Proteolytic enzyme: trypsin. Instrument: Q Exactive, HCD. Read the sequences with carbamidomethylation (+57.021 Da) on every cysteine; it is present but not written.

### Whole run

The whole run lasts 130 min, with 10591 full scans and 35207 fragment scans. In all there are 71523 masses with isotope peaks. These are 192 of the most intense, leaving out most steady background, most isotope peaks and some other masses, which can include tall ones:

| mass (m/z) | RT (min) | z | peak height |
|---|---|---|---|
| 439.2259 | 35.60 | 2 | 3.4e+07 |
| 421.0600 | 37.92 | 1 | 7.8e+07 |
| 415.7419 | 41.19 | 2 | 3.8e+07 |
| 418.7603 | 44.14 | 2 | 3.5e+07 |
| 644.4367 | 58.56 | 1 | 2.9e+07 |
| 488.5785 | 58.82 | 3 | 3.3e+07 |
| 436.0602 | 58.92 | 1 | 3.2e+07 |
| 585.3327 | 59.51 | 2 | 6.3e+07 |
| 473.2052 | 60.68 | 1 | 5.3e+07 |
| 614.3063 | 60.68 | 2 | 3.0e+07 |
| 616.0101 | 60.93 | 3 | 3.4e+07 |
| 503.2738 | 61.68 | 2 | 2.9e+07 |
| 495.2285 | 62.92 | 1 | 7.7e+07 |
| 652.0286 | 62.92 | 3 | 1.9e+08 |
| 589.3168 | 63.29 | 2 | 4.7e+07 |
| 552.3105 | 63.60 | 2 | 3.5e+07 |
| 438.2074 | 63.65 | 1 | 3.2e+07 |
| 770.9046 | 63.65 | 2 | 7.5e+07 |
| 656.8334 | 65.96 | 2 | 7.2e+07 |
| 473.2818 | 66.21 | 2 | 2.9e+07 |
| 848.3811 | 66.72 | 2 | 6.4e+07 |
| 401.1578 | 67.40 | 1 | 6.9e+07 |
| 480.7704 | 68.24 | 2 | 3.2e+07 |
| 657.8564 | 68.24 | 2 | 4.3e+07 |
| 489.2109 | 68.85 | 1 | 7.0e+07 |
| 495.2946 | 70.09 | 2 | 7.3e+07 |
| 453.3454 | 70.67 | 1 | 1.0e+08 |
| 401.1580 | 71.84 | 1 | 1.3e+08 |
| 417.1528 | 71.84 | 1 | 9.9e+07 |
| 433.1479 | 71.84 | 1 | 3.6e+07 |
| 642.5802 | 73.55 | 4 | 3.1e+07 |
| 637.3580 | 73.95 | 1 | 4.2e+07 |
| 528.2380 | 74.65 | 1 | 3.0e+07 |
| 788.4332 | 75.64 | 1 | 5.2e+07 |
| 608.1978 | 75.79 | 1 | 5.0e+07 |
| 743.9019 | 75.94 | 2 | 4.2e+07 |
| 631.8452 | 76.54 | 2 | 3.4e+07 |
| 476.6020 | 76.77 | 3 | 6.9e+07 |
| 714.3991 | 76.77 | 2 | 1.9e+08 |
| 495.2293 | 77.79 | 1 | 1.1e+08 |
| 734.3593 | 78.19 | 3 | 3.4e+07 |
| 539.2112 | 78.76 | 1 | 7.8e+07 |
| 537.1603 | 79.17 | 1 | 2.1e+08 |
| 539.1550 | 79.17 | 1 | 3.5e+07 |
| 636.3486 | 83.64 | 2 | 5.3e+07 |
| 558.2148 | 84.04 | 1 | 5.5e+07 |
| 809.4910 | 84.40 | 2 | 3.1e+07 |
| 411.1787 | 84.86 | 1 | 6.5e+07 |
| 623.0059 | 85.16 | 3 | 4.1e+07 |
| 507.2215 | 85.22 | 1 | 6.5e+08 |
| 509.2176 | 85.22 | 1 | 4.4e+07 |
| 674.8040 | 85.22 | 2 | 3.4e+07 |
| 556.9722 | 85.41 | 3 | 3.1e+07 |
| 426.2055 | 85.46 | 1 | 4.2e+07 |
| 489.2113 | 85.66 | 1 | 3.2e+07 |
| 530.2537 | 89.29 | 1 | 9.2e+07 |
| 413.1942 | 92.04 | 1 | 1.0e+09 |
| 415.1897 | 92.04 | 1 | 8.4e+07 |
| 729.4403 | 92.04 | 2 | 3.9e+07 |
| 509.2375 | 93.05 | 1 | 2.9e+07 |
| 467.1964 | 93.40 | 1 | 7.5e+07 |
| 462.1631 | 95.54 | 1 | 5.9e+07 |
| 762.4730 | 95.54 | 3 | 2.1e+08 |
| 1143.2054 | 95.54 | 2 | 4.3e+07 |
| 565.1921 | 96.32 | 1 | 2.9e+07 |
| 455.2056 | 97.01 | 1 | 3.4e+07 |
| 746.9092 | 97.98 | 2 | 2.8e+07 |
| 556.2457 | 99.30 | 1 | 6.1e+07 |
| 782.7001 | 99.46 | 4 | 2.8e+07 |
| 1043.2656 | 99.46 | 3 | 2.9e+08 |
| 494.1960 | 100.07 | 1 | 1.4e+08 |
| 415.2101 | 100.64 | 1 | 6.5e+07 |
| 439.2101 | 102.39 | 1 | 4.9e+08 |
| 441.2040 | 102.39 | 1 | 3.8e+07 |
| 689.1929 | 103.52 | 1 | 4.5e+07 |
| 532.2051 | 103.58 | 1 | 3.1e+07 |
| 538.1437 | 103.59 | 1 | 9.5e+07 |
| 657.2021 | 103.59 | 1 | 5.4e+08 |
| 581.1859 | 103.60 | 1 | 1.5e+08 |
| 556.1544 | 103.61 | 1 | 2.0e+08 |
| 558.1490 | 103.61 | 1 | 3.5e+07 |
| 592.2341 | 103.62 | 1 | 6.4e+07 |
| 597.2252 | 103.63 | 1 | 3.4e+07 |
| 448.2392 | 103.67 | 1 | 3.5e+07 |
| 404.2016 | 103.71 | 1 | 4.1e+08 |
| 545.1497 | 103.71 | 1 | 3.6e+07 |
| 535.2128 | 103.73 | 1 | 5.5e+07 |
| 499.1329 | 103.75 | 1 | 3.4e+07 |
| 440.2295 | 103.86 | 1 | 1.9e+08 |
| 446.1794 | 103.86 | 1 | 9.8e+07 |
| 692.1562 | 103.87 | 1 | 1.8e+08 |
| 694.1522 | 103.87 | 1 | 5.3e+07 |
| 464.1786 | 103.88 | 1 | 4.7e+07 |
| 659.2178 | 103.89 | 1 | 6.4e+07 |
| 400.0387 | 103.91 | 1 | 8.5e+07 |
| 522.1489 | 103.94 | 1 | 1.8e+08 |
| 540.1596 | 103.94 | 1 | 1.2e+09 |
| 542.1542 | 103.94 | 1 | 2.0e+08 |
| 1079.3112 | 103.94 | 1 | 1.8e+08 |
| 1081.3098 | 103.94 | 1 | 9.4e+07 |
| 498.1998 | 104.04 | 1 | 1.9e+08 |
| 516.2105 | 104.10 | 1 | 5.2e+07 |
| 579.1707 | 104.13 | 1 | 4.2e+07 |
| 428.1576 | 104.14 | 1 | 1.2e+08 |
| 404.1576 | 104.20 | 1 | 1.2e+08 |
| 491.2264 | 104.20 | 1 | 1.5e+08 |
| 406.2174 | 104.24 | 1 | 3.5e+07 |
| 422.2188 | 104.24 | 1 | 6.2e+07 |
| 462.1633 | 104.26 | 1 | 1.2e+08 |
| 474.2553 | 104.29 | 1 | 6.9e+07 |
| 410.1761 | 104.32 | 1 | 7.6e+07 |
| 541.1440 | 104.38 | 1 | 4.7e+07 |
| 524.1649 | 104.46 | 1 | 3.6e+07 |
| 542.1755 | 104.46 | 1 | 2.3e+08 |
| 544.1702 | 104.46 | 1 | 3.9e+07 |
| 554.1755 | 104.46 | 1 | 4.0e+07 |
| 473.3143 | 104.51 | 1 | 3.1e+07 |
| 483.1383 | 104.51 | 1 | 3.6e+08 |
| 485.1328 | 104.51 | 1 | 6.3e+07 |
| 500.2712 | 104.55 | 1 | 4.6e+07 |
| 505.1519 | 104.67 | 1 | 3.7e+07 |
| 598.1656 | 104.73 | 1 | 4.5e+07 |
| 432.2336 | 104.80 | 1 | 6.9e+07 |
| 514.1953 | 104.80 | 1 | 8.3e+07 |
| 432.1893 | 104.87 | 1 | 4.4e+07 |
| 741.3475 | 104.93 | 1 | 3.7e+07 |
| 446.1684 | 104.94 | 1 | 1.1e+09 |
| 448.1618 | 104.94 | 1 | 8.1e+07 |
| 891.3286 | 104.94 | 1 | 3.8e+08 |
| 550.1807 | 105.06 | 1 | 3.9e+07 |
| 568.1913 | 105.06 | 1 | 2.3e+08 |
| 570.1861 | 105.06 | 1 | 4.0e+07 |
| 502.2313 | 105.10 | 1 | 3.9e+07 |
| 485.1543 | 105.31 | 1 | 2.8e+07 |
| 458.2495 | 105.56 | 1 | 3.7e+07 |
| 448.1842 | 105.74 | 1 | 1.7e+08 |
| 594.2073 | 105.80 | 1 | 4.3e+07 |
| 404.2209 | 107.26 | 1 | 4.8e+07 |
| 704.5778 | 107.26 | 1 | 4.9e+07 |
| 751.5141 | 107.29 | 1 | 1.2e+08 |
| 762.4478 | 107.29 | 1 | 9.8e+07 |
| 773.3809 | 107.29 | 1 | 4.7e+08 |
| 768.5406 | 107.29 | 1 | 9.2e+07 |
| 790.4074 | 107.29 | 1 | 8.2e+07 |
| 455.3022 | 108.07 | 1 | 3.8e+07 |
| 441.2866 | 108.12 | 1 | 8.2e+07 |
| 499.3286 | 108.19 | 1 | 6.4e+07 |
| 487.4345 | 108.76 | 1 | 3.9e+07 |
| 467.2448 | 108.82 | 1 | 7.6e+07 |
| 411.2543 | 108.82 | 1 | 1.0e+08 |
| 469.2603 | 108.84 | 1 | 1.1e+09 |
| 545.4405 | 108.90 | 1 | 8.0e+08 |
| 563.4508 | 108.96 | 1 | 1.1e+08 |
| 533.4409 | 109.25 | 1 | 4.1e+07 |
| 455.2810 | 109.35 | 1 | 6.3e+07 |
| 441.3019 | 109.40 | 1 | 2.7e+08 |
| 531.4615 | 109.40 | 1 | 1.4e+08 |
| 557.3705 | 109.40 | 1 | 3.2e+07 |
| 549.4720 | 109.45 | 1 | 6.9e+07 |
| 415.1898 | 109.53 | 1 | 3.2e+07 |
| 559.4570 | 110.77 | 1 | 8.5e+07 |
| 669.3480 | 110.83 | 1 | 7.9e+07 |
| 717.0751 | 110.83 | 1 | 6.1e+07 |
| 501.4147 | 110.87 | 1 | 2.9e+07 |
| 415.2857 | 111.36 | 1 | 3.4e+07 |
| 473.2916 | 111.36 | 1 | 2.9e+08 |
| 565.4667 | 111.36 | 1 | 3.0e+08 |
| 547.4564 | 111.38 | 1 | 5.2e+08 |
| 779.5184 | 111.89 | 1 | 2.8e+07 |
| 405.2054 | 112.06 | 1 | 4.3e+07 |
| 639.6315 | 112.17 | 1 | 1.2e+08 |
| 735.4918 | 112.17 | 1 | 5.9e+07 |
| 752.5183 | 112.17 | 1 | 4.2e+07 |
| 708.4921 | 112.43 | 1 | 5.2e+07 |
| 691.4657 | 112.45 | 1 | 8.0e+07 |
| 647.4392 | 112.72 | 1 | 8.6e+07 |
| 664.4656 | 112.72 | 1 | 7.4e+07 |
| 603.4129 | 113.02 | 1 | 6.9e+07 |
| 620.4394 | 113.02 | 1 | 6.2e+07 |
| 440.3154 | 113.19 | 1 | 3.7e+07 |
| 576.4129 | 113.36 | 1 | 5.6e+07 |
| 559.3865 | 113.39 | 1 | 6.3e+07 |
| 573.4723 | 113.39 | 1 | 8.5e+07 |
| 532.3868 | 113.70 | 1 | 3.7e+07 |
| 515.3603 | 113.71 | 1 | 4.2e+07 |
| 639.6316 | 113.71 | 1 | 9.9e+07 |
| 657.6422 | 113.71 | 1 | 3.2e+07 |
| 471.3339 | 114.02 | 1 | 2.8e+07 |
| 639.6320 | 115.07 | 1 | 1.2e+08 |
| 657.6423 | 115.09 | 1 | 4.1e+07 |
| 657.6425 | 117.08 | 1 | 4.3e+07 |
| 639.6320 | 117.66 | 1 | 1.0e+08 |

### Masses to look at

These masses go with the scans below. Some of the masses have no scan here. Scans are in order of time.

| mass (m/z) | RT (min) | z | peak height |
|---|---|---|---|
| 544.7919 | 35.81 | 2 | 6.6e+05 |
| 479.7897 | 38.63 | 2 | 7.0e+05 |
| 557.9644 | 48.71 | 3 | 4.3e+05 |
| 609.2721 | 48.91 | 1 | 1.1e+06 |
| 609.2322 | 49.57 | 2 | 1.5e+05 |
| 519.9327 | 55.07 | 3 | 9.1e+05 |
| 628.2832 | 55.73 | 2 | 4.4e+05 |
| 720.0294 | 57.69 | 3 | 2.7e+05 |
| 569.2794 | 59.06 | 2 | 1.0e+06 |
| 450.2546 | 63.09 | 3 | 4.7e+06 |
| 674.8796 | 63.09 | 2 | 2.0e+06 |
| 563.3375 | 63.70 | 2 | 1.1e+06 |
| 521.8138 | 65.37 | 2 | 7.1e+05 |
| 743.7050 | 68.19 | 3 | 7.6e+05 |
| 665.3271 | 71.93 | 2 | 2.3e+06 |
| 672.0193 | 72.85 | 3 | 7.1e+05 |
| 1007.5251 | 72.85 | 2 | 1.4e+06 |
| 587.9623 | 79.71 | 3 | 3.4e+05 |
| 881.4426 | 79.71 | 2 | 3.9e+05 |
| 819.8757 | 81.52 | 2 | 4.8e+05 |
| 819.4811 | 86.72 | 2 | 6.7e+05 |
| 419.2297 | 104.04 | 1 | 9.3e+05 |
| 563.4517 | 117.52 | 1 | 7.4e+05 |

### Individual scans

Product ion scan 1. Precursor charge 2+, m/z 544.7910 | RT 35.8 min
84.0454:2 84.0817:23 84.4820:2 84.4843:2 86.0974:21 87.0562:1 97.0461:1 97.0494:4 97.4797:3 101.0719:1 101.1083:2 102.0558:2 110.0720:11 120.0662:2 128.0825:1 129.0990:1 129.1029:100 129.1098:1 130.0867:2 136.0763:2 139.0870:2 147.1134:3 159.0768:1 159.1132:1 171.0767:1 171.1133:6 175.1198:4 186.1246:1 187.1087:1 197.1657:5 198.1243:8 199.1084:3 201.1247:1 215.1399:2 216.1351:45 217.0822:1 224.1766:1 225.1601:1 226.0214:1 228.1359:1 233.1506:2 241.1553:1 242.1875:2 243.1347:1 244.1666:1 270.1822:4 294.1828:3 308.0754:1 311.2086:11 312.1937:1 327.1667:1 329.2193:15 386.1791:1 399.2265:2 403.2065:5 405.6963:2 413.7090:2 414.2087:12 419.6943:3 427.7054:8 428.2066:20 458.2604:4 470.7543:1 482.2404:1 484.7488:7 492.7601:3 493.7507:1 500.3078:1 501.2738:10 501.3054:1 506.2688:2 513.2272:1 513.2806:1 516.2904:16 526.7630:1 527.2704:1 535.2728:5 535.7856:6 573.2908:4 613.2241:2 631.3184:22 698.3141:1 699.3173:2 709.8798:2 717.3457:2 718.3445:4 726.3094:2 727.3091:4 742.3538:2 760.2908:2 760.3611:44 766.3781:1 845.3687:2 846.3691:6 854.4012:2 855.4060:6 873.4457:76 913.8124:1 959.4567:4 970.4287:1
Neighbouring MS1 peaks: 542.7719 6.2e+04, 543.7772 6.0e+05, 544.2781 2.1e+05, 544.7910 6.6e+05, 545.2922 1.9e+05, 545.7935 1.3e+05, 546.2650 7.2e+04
Shortlist:
1) SKLEDLNNR - 99%
Matched peaks:
873.4457	y7
216.1351	b2
760.3611	y6
84.0817	imm K-NH3
631.3184	y5
86.0974	imm L/I
516.2904	y4
329.2193	b3
311.2086	b3-H2O
501.2738	y8 2+
198.1243	b2-H2O
535.7856	precursor-H2O 2+
403.2065	y3
175.1198	y1
573.2908	b5
458.2604	b4
199.1084	b2-NH3
492.7601	y8-NH3 2+
84.0454	imm E-H2O
102.0558	imm E
242.1875	KL internal
742.3538	y6-H2O
101.1083	imm K
215.1399	LE-CO internal
312.1937	b3-NH3
87.0562	imm N
243.1347	LE internal
228.1359	LN internal
386.1791	y3-NH3

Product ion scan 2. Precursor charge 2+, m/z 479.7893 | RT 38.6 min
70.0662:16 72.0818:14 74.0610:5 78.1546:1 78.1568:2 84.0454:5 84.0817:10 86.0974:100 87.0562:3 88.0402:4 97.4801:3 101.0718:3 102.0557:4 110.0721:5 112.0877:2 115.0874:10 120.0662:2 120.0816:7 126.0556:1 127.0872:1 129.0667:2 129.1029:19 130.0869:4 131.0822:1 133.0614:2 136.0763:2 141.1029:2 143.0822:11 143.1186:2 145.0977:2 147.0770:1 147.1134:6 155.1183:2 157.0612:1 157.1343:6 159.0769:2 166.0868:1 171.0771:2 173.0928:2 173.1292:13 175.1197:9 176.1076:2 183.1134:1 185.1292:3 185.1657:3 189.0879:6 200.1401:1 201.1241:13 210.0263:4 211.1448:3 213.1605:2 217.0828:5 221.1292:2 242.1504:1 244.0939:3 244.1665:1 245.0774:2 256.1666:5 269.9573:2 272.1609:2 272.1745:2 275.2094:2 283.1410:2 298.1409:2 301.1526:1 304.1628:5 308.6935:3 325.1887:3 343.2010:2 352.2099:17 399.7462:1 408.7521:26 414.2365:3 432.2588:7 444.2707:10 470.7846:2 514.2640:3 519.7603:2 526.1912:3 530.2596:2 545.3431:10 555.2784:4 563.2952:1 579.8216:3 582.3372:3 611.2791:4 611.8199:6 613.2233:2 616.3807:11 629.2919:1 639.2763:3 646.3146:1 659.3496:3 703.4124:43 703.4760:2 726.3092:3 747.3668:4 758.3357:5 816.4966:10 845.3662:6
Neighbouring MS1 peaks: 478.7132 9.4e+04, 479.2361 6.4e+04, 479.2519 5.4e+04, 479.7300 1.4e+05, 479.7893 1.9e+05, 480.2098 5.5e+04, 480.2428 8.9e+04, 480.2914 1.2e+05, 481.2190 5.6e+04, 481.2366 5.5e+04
Shortlist:
1) AAISALKER - 99%
Matched peaks:
86.0974	imm L/I
703.4124	y6
408.7521	y7 2+
352.2099	y6 2+
201.1241	IS internal
173.1292	IS-CO internal
616.3807	y5
143.0822	b2
84.0817	imm K-NH3
545.3431	y4
816.4966	y7
444.2707	y8 2+
115.0874	a2
175.1197	y1
432.2588	y3
157.1343	AI-CO internal
84.0454	imm E-H2O
256.1666	b3
304.1628	y2
102.0557	imm E
308.6935	y5 2+
325.1887	b4-H2O
185.1292	AI internal
414.2365	b5
343.2010	b4
112.0877	imm R-NH3
159.0769	SA internal
272.1609	AIS internal
470.7846	precursor-H2O 2+
399.7462	y7-H2O 2+
131.0822	SA-CO internal
183.1134	IS-H2O internal

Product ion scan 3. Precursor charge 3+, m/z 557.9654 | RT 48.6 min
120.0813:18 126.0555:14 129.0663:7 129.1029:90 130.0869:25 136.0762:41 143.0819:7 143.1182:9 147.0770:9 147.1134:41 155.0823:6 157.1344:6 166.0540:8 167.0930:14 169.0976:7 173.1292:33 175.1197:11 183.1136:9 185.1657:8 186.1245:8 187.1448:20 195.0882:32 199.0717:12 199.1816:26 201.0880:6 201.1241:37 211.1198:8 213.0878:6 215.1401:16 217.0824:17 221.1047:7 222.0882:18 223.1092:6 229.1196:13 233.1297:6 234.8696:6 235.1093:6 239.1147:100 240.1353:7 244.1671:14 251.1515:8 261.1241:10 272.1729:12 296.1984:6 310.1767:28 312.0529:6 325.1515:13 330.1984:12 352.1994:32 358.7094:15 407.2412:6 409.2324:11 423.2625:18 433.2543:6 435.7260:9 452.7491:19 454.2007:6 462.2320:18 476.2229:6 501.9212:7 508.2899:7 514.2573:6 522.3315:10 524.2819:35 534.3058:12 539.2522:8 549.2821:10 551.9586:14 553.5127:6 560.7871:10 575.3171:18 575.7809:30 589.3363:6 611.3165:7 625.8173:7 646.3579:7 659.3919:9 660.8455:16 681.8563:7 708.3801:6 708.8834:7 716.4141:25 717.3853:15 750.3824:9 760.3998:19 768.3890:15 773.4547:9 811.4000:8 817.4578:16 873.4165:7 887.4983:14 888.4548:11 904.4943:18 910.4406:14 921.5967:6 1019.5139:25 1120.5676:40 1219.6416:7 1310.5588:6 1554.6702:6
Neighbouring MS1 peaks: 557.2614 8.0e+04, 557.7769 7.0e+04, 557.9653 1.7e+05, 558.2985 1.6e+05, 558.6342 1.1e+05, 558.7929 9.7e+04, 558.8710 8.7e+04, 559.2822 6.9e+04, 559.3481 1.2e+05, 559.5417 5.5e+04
Shortlist:
1) THLTVTDSTGHVLYK - 99%
Matched peaks:
239.1147	b2
129.1029	y1-H2O
136.0762	imm Y
147.1134	y1
1120.5676	y10
201.1241	TV internal
524.2819	y14 3+
173.1292	TV-CO internal
352.1994	b3
195.0882	GH internal
575.7809	b11 2+
310.1767	y2
130.0869	y1-NH3
716.4141	y6
1019.5139	y9
187.1448	LT-CO internal
452.7491	y8 2+
904.4943	y8
423.2625	y3
217.0824	TD internal
817.4578	y7
660.8455	y12 2+
215.1401	LT internal
358.7094	y6 2+
717.3853	y13 2+
768.3890	b7
551.9586	precursor-H2O 3+
167.0930	GH-CO internal
534.3058	b5-H2O
199.0717	TD-H2O internal
330.1984	y5 2+
409.2324	y7 2+
522.3315	y4
560.7871	y10 2+
659.3919	y5
750.3824	b7-H2O
183.1136	TV-H2O internal
147.0770	y2-NH3 2+
211.1198	a2
251.1515	HL internal
681.8563	b13 2+
1219.6416	y11
708.8834	y13-H2O 2+ isotope
221.1047	b2-H2O
708.3801	y13-H2O 2+
407.2412	GHVL internal

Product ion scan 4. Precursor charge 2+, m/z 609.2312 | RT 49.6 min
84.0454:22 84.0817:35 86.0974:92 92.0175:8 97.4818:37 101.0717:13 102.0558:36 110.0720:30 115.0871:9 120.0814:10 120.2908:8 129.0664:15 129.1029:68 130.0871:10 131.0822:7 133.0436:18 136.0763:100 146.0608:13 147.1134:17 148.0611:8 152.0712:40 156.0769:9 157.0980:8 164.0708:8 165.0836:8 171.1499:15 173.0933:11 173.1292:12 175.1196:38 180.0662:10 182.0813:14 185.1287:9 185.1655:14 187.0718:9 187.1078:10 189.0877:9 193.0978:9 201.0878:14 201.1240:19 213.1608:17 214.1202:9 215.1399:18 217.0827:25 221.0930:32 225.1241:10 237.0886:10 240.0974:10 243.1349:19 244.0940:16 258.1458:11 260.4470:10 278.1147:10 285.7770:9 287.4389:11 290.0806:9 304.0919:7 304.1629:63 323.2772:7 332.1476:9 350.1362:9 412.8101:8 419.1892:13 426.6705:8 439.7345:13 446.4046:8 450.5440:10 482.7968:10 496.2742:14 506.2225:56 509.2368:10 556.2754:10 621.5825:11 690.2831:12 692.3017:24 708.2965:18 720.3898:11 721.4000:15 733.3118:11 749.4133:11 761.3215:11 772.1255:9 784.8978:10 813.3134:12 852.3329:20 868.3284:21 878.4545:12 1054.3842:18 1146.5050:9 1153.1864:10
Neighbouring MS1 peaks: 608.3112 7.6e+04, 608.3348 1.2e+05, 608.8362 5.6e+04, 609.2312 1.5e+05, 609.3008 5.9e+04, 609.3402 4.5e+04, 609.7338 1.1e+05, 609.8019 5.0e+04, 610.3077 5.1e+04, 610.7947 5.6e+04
Shortlist: unknown

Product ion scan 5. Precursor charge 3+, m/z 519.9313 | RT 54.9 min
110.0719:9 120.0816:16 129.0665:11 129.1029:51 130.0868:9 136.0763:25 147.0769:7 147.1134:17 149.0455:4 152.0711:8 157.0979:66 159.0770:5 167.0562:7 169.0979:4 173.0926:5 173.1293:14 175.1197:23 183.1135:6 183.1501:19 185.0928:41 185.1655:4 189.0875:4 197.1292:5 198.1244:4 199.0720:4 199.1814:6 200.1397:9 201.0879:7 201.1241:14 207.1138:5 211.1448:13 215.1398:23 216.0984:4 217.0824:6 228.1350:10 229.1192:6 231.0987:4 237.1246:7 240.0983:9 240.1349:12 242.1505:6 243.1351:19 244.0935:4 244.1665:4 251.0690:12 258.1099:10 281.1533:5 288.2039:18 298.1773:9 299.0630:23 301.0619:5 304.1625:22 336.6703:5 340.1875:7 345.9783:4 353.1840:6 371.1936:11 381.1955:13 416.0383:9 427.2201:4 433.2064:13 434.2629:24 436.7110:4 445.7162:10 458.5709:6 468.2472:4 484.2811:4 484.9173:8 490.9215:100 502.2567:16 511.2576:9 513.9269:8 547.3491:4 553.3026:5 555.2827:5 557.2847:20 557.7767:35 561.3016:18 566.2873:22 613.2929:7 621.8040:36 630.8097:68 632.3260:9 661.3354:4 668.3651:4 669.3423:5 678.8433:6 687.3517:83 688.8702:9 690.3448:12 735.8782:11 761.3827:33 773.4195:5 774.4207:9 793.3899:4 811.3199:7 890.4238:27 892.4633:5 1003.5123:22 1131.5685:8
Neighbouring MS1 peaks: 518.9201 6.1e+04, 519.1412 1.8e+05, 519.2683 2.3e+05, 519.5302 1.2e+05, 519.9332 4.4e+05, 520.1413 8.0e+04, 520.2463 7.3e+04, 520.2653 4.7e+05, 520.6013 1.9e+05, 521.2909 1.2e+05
Shortlist:
1) SPLEQLEAEKEER - 99%
Matched peaks:
490.9215	y12 3+
687.3517	y11 2+
630.8097	y10 2+
157.0979	a2
185.0928	b2
621.8040	y10-H2O 2+
557.7767	y9-NH3 2+
761.3827	y6
890.4238	y7
215.1398	LE-CO internal
175.1197	y1
566.2873	y9 2+
304.1625	y2
1003.5123	y8
557.2847	y9-H2O 2+
243.1351	LE internal
183.1501	PL-CO internal
561.3016	y4
502.2567	y8 2+
433.2064	y3
381.1955	y6 2+
211.1448	PL internal
690.3448	y5
371.1936	LEQ internal
735.8782	y12 2+
258.1099	EQ internal
445.7162	y7 2+
240.0983	EQ-H2O internal
298.1773	b3
1131.5685	y9
513.9269	precursor-H2O 3+
340.1875	PLE internal
201.0879	EA internal
242.1505	QL internal
353.1840	LEQ-H2O internal
678.8433	y11-NH3 2+
458.5709	y11 3+
336.6703	y5-H2O 2+
173.0926	EA-CO internal
555.2827	b5
281.1533	y4 2+
468.2472	PLEQ internal
427.2201	b4
668.3651	b6
436.7110	y7-H2O 2+
484.2811	LEQL internal

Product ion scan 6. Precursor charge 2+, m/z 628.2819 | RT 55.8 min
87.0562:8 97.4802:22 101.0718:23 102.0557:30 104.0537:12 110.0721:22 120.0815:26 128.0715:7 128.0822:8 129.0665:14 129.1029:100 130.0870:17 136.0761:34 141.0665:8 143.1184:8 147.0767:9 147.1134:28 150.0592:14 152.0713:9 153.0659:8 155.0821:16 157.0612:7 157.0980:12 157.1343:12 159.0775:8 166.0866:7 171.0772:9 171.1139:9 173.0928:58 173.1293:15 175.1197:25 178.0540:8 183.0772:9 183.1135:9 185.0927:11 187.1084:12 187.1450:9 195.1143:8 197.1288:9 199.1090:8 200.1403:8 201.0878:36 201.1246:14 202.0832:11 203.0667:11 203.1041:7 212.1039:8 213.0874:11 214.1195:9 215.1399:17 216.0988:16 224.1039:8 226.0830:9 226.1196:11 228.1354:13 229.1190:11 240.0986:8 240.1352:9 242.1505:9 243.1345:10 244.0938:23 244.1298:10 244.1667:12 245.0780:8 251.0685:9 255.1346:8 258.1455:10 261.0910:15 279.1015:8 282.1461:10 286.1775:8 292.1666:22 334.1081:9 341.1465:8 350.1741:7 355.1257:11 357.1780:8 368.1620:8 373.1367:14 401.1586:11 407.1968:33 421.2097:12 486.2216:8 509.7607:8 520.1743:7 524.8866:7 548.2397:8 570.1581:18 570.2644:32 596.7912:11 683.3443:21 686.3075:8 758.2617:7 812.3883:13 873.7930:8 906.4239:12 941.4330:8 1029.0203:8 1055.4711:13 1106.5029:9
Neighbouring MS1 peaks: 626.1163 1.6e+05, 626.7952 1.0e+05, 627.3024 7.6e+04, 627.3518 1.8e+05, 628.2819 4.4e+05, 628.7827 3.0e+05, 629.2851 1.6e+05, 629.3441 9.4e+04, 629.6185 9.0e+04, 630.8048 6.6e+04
Shortlist:
1) AENEEIYKEM - 99%
Matched peaks:
173.0928	a2
201.0878	b2
136.0761	imm Y
407.1968	y3
570.2644	y4
102.0557	imm E
683.3443	y5
261.0910	y2-H2O
373.1367	ENE internal
150.0592	y1
812.3883	y6
1055.4711	y8
421.2097	YKE internal
104.0537	imm M
355.1257	ENE-H2O internal
1106.5029	b9
183.0772	b2-H2O
486.2216	NEEI internal
686.3075	b6
941.4330	y7
87.0562	imm N
279.1015	y2

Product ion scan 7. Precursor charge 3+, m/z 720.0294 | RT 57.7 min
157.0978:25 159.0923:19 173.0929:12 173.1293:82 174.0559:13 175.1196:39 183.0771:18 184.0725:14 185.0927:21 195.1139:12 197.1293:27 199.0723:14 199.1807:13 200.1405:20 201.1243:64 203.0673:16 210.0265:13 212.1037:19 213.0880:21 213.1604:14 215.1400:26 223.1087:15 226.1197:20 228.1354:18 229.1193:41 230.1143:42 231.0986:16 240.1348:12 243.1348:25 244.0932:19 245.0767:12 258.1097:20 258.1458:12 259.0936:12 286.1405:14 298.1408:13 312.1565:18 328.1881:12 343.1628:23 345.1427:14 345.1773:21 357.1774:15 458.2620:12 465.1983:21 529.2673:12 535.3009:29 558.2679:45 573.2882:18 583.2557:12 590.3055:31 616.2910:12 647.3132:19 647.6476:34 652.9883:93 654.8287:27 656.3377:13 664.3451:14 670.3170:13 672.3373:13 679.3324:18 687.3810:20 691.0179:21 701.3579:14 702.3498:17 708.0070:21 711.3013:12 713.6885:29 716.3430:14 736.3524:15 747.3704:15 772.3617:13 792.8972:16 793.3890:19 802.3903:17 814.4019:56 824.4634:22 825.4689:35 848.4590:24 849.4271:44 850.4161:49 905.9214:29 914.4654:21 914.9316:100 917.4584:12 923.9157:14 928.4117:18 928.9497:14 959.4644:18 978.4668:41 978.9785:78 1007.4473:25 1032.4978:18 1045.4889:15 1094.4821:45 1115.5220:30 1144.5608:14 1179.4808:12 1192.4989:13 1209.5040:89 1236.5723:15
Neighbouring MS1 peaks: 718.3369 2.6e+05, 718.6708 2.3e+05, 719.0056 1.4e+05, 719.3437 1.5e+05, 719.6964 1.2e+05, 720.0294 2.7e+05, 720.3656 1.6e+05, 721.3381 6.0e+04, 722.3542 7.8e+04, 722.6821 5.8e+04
Shortlist:
1) SLKEDLNLEHEQGEGGFVR at M+1 - 99%
Matched peaks:
914.9316	y16 2+
652.9883	y17 3+
173.1293	a2
978.9785	y17 2+
201.1243	b2
850.4161	y15 2+
558.2679	y10 2+
849.4271	y8
978.4668	y9
175.1196	y1
590.3055	b10 2+
1115.5220	y10
535.3009	y5
713.6885	precursor-H2O 3+
905.9214	y16-H2O 2+
654.8287	b11 2+
343.1628	DLN internal
244.0932	GEG internal
647.3132	y6-NH3
679.3324	y12 2+
573.2882	b5
792.8972	y14 2+
357.1774	NLE internal
736.3524	y13 2+
747.3704	b13 2+
664.3451	y6
458.2620	b4

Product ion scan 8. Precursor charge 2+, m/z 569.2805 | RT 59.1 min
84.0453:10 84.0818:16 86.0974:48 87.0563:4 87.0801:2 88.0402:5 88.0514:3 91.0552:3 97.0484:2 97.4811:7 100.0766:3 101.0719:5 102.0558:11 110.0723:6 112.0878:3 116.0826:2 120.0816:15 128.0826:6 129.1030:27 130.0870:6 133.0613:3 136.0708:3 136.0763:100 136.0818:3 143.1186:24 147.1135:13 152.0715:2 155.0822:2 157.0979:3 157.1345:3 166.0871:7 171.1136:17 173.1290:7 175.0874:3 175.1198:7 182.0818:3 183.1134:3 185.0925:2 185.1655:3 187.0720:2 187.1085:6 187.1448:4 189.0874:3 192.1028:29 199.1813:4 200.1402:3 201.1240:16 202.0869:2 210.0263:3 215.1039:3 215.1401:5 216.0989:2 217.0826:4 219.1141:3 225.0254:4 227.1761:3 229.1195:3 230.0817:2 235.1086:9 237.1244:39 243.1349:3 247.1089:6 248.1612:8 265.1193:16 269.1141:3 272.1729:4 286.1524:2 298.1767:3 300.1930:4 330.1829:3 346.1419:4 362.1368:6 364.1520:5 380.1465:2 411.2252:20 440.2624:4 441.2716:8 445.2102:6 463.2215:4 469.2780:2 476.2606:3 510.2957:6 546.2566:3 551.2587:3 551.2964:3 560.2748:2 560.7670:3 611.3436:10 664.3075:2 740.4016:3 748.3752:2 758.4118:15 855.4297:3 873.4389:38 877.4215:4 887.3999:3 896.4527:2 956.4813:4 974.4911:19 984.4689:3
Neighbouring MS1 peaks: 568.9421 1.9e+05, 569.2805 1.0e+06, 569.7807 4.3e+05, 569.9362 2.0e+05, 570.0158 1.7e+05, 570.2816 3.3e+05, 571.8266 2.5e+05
Shortlist:
1) YTDFTVYTK - 99%
Matched peaks:
136.0763	imm Y
237.1244	a2
873.4389	y7
129.1030	y1-H2O
411.2252	y3
974.4911	y8
201.1240	TV internal
265.1193	b2
84.0818	imm K-NH3
120.0816	imm F
758.4118	y6
147.1135	y1
611.3436	y5
248.1612	y2
173.1290	TV-CO internal
247.1089	b2-H2O
510.2957	y4
362.1368	b3-H2O
130.0870	y1-NH3
364.1520	TDF internal
88.0402	imm D
217.0826	TD internal
346.1419	TDF-H2O internal
956.4813	y8-H2O
463.2215	DFTV internal
740.4016	y6-H2O
560.7670	precursor-NH3 2+
189.0874	TD-CO internal
183.1134	TV-H2O internal
855.4297	y7-H2O
560.2748	precursor-H2O 2+
380.1465	b3

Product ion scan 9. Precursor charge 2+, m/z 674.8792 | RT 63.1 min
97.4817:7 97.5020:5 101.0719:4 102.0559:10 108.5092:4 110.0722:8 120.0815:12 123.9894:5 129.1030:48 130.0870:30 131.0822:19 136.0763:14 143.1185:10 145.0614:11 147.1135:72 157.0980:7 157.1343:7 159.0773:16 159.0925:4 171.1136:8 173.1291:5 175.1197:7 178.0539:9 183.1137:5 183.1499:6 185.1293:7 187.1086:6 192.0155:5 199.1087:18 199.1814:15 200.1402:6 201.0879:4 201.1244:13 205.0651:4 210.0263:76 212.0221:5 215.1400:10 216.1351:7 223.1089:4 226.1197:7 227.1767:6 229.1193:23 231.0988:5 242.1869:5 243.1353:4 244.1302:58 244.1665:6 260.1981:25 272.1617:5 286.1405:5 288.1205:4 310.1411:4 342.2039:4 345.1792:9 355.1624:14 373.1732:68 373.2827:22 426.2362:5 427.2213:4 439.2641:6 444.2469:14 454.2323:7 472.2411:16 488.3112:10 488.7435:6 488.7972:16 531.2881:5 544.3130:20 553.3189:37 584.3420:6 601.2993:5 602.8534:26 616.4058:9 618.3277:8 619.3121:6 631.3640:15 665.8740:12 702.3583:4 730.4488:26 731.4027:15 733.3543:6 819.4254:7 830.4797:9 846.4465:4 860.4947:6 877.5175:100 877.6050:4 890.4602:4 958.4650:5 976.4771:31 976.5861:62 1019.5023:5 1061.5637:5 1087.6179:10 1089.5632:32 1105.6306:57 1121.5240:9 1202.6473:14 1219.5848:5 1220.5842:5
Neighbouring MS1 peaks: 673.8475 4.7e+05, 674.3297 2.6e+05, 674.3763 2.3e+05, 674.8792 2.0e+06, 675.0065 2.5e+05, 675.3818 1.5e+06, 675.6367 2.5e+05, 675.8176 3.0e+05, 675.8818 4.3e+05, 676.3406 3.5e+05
Shortlist:
1) SGVEVFNKDLLK - 99%
Matched peaks:
877.5175	y7
147.1135	y1
373.1732	b4
976.5861	y8
244.1302	b3
1105.6306	y9
129.1030	y1-H2O
553.3189	y9 2+
1089.5632	b10
976.4771	b9
130.0870	y1-NH3
730.4488	y6
602.8534	y10 2+
260.1981	y2
229.1193	VE internal
373.2827	y3
544.3130	y9-H2O 2+
488.7972	y8 2+
472.2411	b5
199.1814	LL-CO internal
631.3640	y11 2+
1202.6473	b11
355.1624	b4-H2O
444.2469	a5
201.1244	VE-CO internal
665.8740	precursor-H2O 2+
120.0815	imm F
145.0614	b2
102.0559	imm E
488.3112	y4
1087.6179	y9-H2O
345.1792	a4
616.4058	y5
157.0980	GV internal
454.2323	b5-H2O
226.1197	b3-H2O
216.1351	a3
488.7435	b9 2+
619.3121	b6
733.3543	b7
860.4947	y7-NH3
439.2641	y7 2+
227.1767	LL internal
601.2993	b6-H2O
286.1405	GVE internal
242.1869	y2-H2O
958.4650	b9-H2O
1061.5637	a10
342.2039	DLL internal

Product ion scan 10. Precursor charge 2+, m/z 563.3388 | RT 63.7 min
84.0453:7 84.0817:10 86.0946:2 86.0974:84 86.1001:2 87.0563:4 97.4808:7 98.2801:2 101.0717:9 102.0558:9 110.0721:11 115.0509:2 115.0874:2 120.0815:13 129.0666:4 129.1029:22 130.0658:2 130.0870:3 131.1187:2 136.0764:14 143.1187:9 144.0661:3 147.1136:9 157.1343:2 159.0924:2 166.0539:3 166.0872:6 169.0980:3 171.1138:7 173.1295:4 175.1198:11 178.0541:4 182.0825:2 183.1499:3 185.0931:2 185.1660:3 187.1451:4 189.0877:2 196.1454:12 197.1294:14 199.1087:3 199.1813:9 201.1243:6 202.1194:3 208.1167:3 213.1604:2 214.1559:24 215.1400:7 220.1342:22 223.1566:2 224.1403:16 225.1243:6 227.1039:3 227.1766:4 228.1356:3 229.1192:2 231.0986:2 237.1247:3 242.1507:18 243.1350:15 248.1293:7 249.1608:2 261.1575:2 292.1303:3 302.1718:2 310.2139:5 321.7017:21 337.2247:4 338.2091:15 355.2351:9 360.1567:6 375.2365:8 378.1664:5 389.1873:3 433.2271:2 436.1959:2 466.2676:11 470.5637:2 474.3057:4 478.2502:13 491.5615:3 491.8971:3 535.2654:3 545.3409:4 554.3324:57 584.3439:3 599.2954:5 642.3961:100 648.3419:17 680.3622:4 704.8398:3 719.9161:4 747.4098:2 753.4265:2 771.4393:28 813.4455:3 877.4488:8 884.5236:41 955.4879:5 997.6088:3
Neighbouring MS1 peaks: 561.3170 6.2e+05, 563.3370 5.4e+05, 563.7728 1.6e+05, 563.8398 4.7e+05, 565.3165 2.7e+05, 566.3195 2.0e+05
Shortlist:
1) QLLEPAVTVR - 99%
Matched peaks:
642.3961	y6
86.0974	imm L/I
554.3324	precursor-H2O 2+
884.5236	y8
771.4393	y7
214.1559	a2
321.7017	y6 2+
242.1507	b2
224.1403	b2-H2O
338.2091	b3-NH3
243.1350	LE internal
175.1198	y1
466.2676	b4-H2O
102.0558	imm E
101.0717	a1
355.2351	b3
199.1813	LL-CO internal
143.1187	AV-CO internal
375.2365	y3
215.1400	LE-CO internal
84.0453	imm E-H2O
171.1138	AV internal
225.1243	b2-NH3
201.1243	VT internal
173.1295	VT-CO internal
474.3057	y4
337.2247	b3-H2O
545.3409	y5
227.1766	LL internal
169.0980	PA internal
997.6088	y9
199.1087	EP-CO internal
227.1039	EP internal
753.4265	y7-H2O

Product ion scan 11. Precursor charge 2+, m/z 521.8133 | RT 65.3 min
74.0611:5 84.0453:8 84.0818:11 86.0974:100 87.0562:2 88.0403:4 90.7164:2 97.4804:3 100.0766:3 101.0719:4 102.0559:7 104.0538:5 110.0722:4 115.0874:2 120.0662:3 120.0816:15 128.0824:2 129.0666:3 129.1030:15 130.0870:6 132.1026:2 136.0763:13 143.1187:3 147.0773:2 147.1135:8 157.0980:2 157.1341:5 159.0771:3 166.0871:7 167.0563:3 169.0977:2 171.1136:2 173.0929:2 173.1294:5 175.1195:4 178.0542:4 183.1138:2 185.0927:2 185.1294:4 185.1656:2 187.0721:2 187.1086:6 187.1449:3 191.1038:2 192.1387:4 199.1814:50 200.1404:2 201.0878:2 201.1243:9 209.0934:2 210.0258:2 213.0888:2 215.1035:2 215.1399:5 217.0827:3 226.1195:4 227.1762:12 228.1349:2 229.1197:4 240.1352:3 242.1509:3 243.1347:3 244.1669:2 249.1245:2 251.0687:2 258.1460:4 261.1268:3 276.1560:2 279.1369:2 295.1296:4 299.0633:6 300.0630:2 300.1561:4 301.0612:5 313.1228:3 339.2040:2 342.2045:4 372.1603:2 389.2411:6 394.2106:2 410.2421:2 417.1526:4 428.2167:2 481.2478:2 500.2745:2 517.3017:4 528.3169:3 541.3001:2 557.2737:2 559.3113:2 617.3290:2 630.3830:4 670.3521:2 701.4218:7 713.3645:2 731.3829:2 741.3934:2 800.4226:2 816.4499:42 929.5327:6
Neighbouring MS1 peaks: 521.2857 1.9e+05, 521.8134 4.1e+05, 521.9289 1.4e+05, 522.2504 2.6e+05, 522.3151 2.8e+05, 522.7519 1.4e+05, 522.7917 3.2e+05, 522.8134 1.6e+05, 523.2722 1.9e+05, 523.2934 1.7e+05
Shortlist:
1) LLDAIQLEK - 99%
Matched peaks:
86.0974	imm L/I
199.1814	a2
816.4499	y7
129.1030	y1-H2O
227.1762	b2
84.0818	imm K-NH3
201.1243	LD-CO internal
147.1135	y1
84.0453	imm E-H2O
102.0559	imm E
701.4218	y6
929.5327	y8
130.0870	y1-NH3
389.2411	y3
157.1341	AI-CO internal
215.1399	LE-CO internal
229.1197	LD internal
185.1294	AI internal
258.1460	y2-H2O
88.0403	imm D
300.1561	LDA internal
517.3017	y4
342.2045	b3
630.3830	y5
101.0719	imm Q
242.1509	IQ internal
159.0771	DA-CO internal
243.1347	LE internal
500.2745	y4-NH3
428.2167	DAIQ internal
276.1560	y2
187.0721	DA internal

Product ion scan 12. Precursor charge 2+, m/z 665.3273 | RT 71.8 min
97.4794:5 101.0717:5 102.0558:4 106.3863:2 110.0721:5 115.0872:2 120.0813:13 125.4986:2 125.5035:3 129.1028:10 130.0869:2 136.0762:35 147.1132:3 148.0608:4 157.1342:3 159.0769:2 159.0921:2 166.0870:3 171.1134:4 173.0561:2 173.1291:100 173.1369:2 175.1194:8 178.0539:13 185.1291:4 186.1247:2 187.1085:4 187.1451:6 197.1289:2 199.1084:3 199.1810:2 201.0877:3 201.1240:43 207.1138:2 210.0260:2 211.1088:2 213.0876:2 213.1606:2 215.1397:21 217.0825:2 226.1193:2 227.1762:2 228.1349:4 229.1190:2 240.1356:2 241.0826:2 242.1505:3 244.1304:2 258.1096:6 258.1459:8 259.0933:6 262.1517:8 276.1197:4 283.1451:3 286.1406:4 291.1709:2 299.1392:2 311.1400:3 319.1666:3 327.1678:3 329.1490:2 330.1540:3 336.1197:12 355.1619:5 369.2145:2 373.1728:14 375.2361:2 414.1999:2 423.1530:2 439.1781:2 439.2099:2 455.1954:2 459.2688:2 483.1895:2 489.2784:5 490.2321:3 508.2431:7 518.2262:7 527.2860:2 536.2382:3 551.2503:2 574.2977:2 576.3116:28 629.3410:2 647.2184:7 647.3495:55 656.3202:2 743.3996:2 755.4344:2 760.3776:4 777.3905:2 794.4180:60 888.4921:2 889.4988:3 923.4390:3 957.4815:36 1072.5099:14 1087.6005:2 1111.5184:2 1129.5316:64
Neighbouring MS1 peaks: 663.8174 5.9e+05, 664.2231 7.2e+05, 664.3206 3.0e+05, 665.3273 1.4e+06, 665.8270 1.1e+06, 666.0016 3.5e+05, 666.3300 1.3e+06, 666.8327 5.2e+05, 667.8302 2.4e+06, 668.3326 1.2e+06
Shortlist:
1) SLGDYFASNLSR - 99%
Matched peaks:
173.1291	a2
1129.5316	y10
794.4180	y7
647.3495	y6
201.1240	b2
957.4815	y8
136.0762	imm Y
576.3116	y5
373.1728	b4
1072.5099	y9
120.0813	imm F
336.1197	GDY internal
258.1459	b3
175.1194	y1
262.1517	y2
518.2262	b5-H2O
508.2431	a5
489.2784	y4
355.1619	b4-H2O
171.1134	LG internal
228.1349	NL internal
286.1406	LGD internal
311.1400	YF internal
283.1451	YF-CO internal
536.2382	b5
483.1895	GDYF internal
656.3202	precursor-H2O 2+
1111.5184	y10-H2O
173.0561	GD internal
159.0769	AS internal
777.3905	y7-NH3
375.2361	y3
240.1356	b3-H2O
629.3410	y6-H2O

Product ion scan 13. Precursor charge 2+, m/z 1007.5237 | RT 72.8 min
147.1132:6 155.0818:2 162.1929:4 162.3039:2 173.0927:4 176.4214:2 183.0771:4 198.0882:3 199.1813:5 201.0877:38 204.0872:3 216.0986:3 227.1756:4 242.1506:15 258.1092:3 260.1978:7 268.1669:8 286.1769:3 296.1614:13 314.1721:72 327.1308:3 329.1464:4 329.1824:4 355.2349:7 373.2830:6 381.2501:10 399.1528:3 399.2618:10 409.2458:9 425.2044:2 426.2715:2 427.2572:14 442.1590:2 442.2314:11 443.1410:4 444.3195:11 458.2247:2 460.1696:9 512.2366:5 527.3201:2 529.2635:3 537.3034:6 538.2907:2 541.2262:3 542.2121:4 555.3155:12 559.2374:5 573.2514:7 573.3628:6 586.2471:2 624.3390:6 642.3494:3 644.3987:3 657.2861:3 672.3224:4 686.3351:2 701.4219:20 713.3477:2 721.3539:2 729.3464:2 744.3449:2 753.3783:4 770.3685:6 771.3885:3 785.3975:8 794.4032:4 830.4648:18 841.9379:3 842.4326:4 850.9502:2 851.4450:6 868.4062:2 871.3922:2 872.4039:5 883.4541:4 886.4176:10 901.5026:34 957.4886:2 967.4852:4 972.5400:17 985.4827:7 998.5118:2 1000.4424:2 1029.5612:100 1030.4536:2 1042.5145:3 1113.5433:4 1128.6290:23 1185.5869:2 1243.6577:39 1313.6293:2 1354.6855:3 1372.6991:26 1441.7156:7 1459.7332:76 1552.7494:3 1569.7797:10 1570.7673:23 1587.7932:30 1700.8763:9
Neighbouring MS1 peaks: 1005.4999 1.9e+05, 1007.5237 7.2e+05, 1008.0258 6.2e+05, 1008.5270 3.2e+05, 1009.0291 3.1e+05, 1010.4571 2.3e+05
Shortlist:
1) EAIIQSEDVGAAEGAEALIK - 99%
Matched peaks:
1029.5612	y11
1459.7332	y15
314.1721	b3
1243.6577	y13
201.0877	b2
901.5026	y9
1587.7932	y16
1372.6991	y14
1570.7673	y16-NH3
1128.6290	y12
701.4219	y7
830.4648	y8
972.5400	y10
242.1506	IQ internal
427.2572	b4
296.1614	b3-H2O
555.3155	b5
444.3195	y4
1569.7797	y16-H2O
399.2618	a4
886.4176	b8
460.1696	QSED internal
409.2458	b4-H2O
1700.8763	y17
785.3975	y16-H2O 2+
260.1978	y2
1441.7156	y15-H2O
985.4827	b9
355.2349	IIQ internal
373.2830	y3
573.3628	y5
147.1132	y1
537.3034	b5-H2O
624.3390	b6-H2O
199.1813	II-CO internal
183.0771	b2-H2O
753.3783	b7-H2O
842.4326	y17-NH3 2+
794.4032	y16 2+
227.1756	II internal
967.4852	b9-H2O
1113.5433	b11
173.0927	a2
329.1464	GAAE internal
329.1824	IQS internal
1042.5145	b10
286.1769	a3
216.0986	QS internal
642.3494	b6
1354.6855	y14-H2O
198.0882	QS-H2O internal
841.9379	y17-H2O 2+
771.3885	b7
258.1092	AEG internal
644.3987	y6
1313.6293	b13
527.3201	a5
868.4062	b8-H2O
998.5118	precursor-H2O 2+
538.2907	b5-NH3
426.2715	AIIQ internal
957.4886	a9
458.2247	IQSE internal

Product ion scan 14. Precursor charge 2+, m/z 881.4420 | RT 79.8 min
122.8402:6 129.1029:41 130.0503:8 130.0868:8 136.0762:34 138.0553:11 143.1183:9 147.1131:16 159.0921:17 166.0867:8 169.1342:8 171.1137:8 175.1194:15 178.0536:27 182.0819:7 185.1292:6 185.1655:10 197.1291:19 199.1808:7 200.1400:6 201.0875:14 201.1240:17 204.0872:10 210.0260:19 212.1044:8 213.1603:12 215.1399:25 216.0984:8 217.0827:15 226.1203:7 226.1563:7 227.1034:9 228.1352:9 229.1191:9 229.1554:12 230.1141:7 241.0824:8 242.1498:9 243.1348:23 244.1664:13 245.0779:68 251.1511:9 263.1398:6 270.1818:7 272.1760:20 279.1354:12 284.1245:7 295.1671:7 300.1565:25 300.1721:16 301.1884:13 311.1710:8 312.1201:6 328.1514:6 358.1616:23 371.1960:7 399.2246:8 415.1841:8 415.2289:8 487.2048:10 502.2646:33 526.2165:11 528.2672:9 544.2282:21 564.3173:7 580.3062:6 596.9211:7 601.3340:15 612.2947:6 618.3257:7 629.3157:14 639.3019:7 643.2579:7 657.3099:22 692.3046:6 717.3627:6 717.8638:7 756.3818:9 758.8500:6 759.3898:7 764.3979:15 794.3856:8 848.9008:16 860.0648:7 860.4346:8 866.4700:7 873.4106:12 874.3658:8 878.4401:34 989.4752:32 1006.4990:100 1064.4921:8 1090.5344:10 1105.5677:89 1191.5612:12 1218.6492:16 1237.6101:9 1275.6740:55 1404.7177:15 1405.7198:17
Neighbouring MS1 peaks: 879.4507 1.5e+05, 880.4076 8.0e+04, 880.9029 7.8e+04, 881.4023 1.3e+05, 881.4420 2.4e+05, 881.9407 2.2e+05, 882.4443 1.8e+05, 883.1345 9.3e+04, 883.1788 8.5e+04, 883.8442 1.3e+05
Shortlist:
1) DELEGLVQNYVSNGPK - 99%
Matched peaks:
1006.4990	y9
1105.5677	y10
245.0779	b2
1275.6740	y12
129.1029	y1-H2O
136.0762	imm Y
878.4401	y8
502.2646	y5
989.4752	y9-NH3
300.1565	LEG internal
215.1399	EL-CO internal
358.1616	b3
243.1348	EL internal
657.3099	b6
544.2282	b5
1405.7198	y13 isotope
1218.6492	y11
147.1131	y1
601.3340	y6
764.3979	y7
1404.7177	y13
217.0827	a2
629.3157	a6
244.1664	y2
301.1884	y3
213.1603	LV internal
526.2165	b5-H2O
487.2048	b4
185.1655	LV-CO internal
756.3818	b7
143.1183	GL-CO internal
228.1352	VQ internal
130.0868	y1-NH3
171.1137	GL internal
415.2289	y4
860.4346	y8-H2O
399.2246	EGLV internal
226.1563	y2-H2O
270.1818	GLV internal
639.3019	b6-H2O
263.1398	YV internal
200.1400	VQ-CO internal

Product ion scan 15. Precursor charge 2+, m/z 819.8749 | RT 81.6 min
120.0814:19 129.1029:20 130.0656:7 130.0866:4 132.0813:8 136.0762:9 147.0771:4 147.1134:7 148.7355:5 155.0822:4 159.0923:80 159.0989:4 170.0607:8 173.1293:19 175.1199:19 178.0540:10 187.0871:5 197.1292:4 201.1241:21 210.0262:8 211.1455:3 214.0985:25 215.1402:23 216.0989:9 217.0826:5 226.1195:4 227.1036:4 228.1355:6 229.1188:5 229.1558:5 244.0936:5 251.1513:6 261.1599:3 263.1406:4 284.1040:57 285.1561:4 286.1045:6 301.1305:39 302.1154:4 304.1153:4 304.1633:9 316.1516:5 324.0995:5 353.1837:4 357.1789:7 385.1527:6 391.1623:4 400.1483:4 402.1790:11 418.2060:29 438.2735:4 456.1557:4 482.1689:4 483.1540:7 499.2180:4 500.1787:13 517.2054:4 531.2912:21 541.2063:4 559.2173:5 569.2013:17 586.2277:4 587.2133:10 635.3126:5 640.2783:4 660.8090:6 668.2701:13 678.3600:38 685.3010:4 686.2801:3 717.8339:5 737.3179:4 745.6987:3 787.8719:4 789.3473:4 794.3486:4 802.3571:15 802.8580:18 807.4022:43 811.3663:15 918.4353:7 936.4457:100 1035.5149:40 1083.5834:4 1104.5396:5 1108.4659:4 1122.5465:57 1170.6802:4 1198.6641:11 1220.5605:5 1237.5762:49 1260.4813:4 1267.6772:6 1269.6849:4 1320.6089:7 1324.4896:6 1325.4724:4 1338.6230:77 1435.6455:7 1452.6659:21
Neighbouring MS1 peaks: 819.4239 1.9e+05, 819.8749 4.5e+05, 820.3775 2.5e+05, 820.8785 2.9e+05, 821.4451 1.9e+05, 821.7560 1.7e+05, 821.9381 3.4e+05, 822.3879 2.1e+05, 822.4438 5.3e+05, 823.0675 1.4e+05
Shortlist:
1) WNTDSVEEFLNER - 99%
Matched peaks:
936.4457	y7
159.0923	imm W
1338.6230	y11
284.1040	b2-NH3
1122.5465	y9
1237.5762	y10
807.4022	y6
1035.5149	y8
301.1305	b2
678.3600	y5
418.2060	y3
531.2912	y4
1452.6659	y12
201.1241	VE-CO internal
175.1199	y1
120.0814	imm F
811.3663	precursor-NH3 2+
500.1787	b4-NH3
402.1790	b3
587.2133	b5-NH3
216.0989	NT internal
304.1633	y2
1320.6089	y11-H2O
1435.6455	y12-NH3
357.1789	LNE internal
918.4353	y7-H2O
385.1527	b3-NH3
660.8090	y11-H2O 2+
286.1045	TDS-H2O internal
228.1355	LN internal
244.0936	NE internal
1104.5396	y9-H2O
229.1188	VE internal
717.8339	y12-H2O 2+
217.0826	TD internal
316.1516	SVE internal
685.3010	b6-H2O
586.2277	b5-H2O
304.1153	TDS internal
517.2054	b4
1108.4659	b9
261.1599	FL internal
686.2801	b6-NH3

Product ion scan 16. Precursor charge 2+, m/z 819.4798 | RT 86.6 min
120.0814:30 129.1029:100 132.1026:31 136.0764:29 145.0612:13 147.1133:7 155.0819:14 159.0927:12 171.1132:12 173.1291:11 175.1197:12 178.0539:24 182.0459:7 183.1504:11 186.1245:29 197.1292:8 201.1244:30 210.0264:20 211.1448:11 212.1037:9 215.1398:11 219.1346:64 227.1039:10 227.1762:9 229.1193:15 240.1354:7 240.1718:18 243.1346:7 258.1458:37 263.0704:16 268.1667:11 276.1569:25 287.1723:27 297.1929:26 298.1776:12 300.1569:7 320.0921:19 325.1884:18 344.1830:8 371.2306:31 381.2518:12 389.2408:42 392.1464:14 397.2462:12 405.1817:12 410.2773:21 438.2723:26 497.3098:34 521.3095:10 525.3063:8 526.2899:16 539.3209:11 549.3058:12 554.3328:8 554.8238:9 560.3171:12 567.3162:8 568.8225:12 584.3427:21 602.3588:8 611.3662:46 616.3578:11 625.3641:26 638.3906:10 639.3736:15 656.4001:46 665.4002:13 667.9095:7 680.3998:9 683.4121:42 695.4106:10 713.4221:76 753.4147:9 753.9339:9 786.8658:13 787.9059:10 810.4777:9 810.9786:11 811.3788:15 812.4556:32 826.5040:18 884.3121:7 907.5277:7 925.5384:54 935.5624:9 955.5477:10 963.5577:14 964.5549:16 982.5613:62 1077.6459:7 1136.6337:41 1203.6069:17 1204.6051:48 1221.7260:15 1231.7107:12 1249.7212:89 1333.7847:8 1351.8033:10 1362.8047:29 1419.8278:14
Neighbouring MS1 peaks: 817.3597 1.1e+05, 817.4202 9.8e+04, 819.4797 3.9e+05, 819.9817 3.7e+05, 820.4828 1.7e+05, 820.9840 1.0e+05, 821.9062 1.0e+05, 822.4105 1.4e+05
Shortlist:
1) TGKPLSVELGPGILGSI - 99%
Matched peaks:
1249.7212	b13
713.4221	y8
219.1346	y2
982.5613	b10
925.5384	b9
656.4001	y7
389.2408	y4
683.4121	b7
1136.6337	b12
258.1458	y3-H2O
497.3098	b5
812.4556	b8
132.1026	y1
371.2306	y4-H2O
201.1244	y2-H2O
186.1245	GK internal
1362.8047	b14
287.1723	b3
438.2723	PGILG internal
625.3641	b13 2+
276.1569	y3
584.3427	b6
826.5040	y9
325.1884	LGPG internal
964.5549	b10-H2O
526.2899	PLSVE internal
639.3736	PLSVEL internal
229.1193	VE internal
1221.7260	a13
155.0819	GP internal
1419.8278	b15
145.0612	GS internal
665.4002	b7-H2O
1231.7107	b13-H2O
568.8225	b12 2+
397.2462	PLSV internal
171.1132	LG internal
381.2518	PGIL internal
298.1776	PLS internal
211.1448	PL internal
616.3578	b13-H2O 2+
268.1667	LGP internal
215.1398	EL-CO internal
810.9786	precursor-H2O 2+ isotope
183.1504	PL-CO internal
638.3906	y7-H2O
955.5477	y10
695.4106	y8-H2O
810.4777	precursor-H2O 2+
227.1762	IL internal
212.1037	GPG internal
753.9339	b16 2+
567.3162	b6-NH3
1333.7847	y14-H2O
525.3063	PGILGS internal
907.5277	b9-H2O
300.1569	ELG internal
243.1346	EL internal

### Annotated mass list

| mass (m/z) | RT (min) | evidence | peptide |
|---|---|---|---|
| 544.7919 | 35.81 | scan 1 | SKLEDLNNR |
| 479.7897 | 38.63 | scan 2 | AAISALKER |
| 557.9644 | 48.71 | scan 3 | THLTVTDSTGHVLYK |
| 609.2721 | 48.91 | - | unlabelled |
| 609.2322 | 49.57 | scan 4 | unlabelled |
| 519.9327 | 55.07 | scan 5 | SPLEQLEAEKEER |
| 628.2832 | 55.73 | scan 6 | AENEEIYKEM |
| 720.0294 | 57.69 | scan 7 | SLKEDLNLEHEQGEGGFVR at M+1 |
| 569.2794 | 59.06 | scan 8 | YTDFTVYTK |
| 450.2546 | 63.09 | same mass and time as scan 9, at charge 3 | SGVEVFNKDLLK |
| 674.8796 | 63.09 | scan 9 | SGVEVFNKDLLK |
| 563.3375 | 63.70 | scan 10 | QLLEPAVTVR |
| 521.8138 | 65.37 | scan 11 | LLDAIQLEK |
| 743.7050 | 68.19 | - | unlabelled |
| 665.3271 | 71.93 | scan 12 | SLGDYFASNLSR |
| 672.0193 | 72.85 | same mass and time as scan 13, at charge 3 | EAIIQSEDVGAAEGAEALIK |
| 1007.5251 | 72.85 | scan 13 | EAIIQSEDVGAAEGAEALIK |
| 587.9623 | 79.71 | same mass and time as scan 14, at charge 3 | DELEGLVQNYVSNGPK |
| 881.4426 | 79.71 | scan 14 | DELEGLVQNYVSNGPK |
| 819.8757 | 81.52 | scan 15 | WNTDSVEEFLNER |
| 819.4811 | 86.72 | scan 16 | TGKPLSVELGPGILGSI |
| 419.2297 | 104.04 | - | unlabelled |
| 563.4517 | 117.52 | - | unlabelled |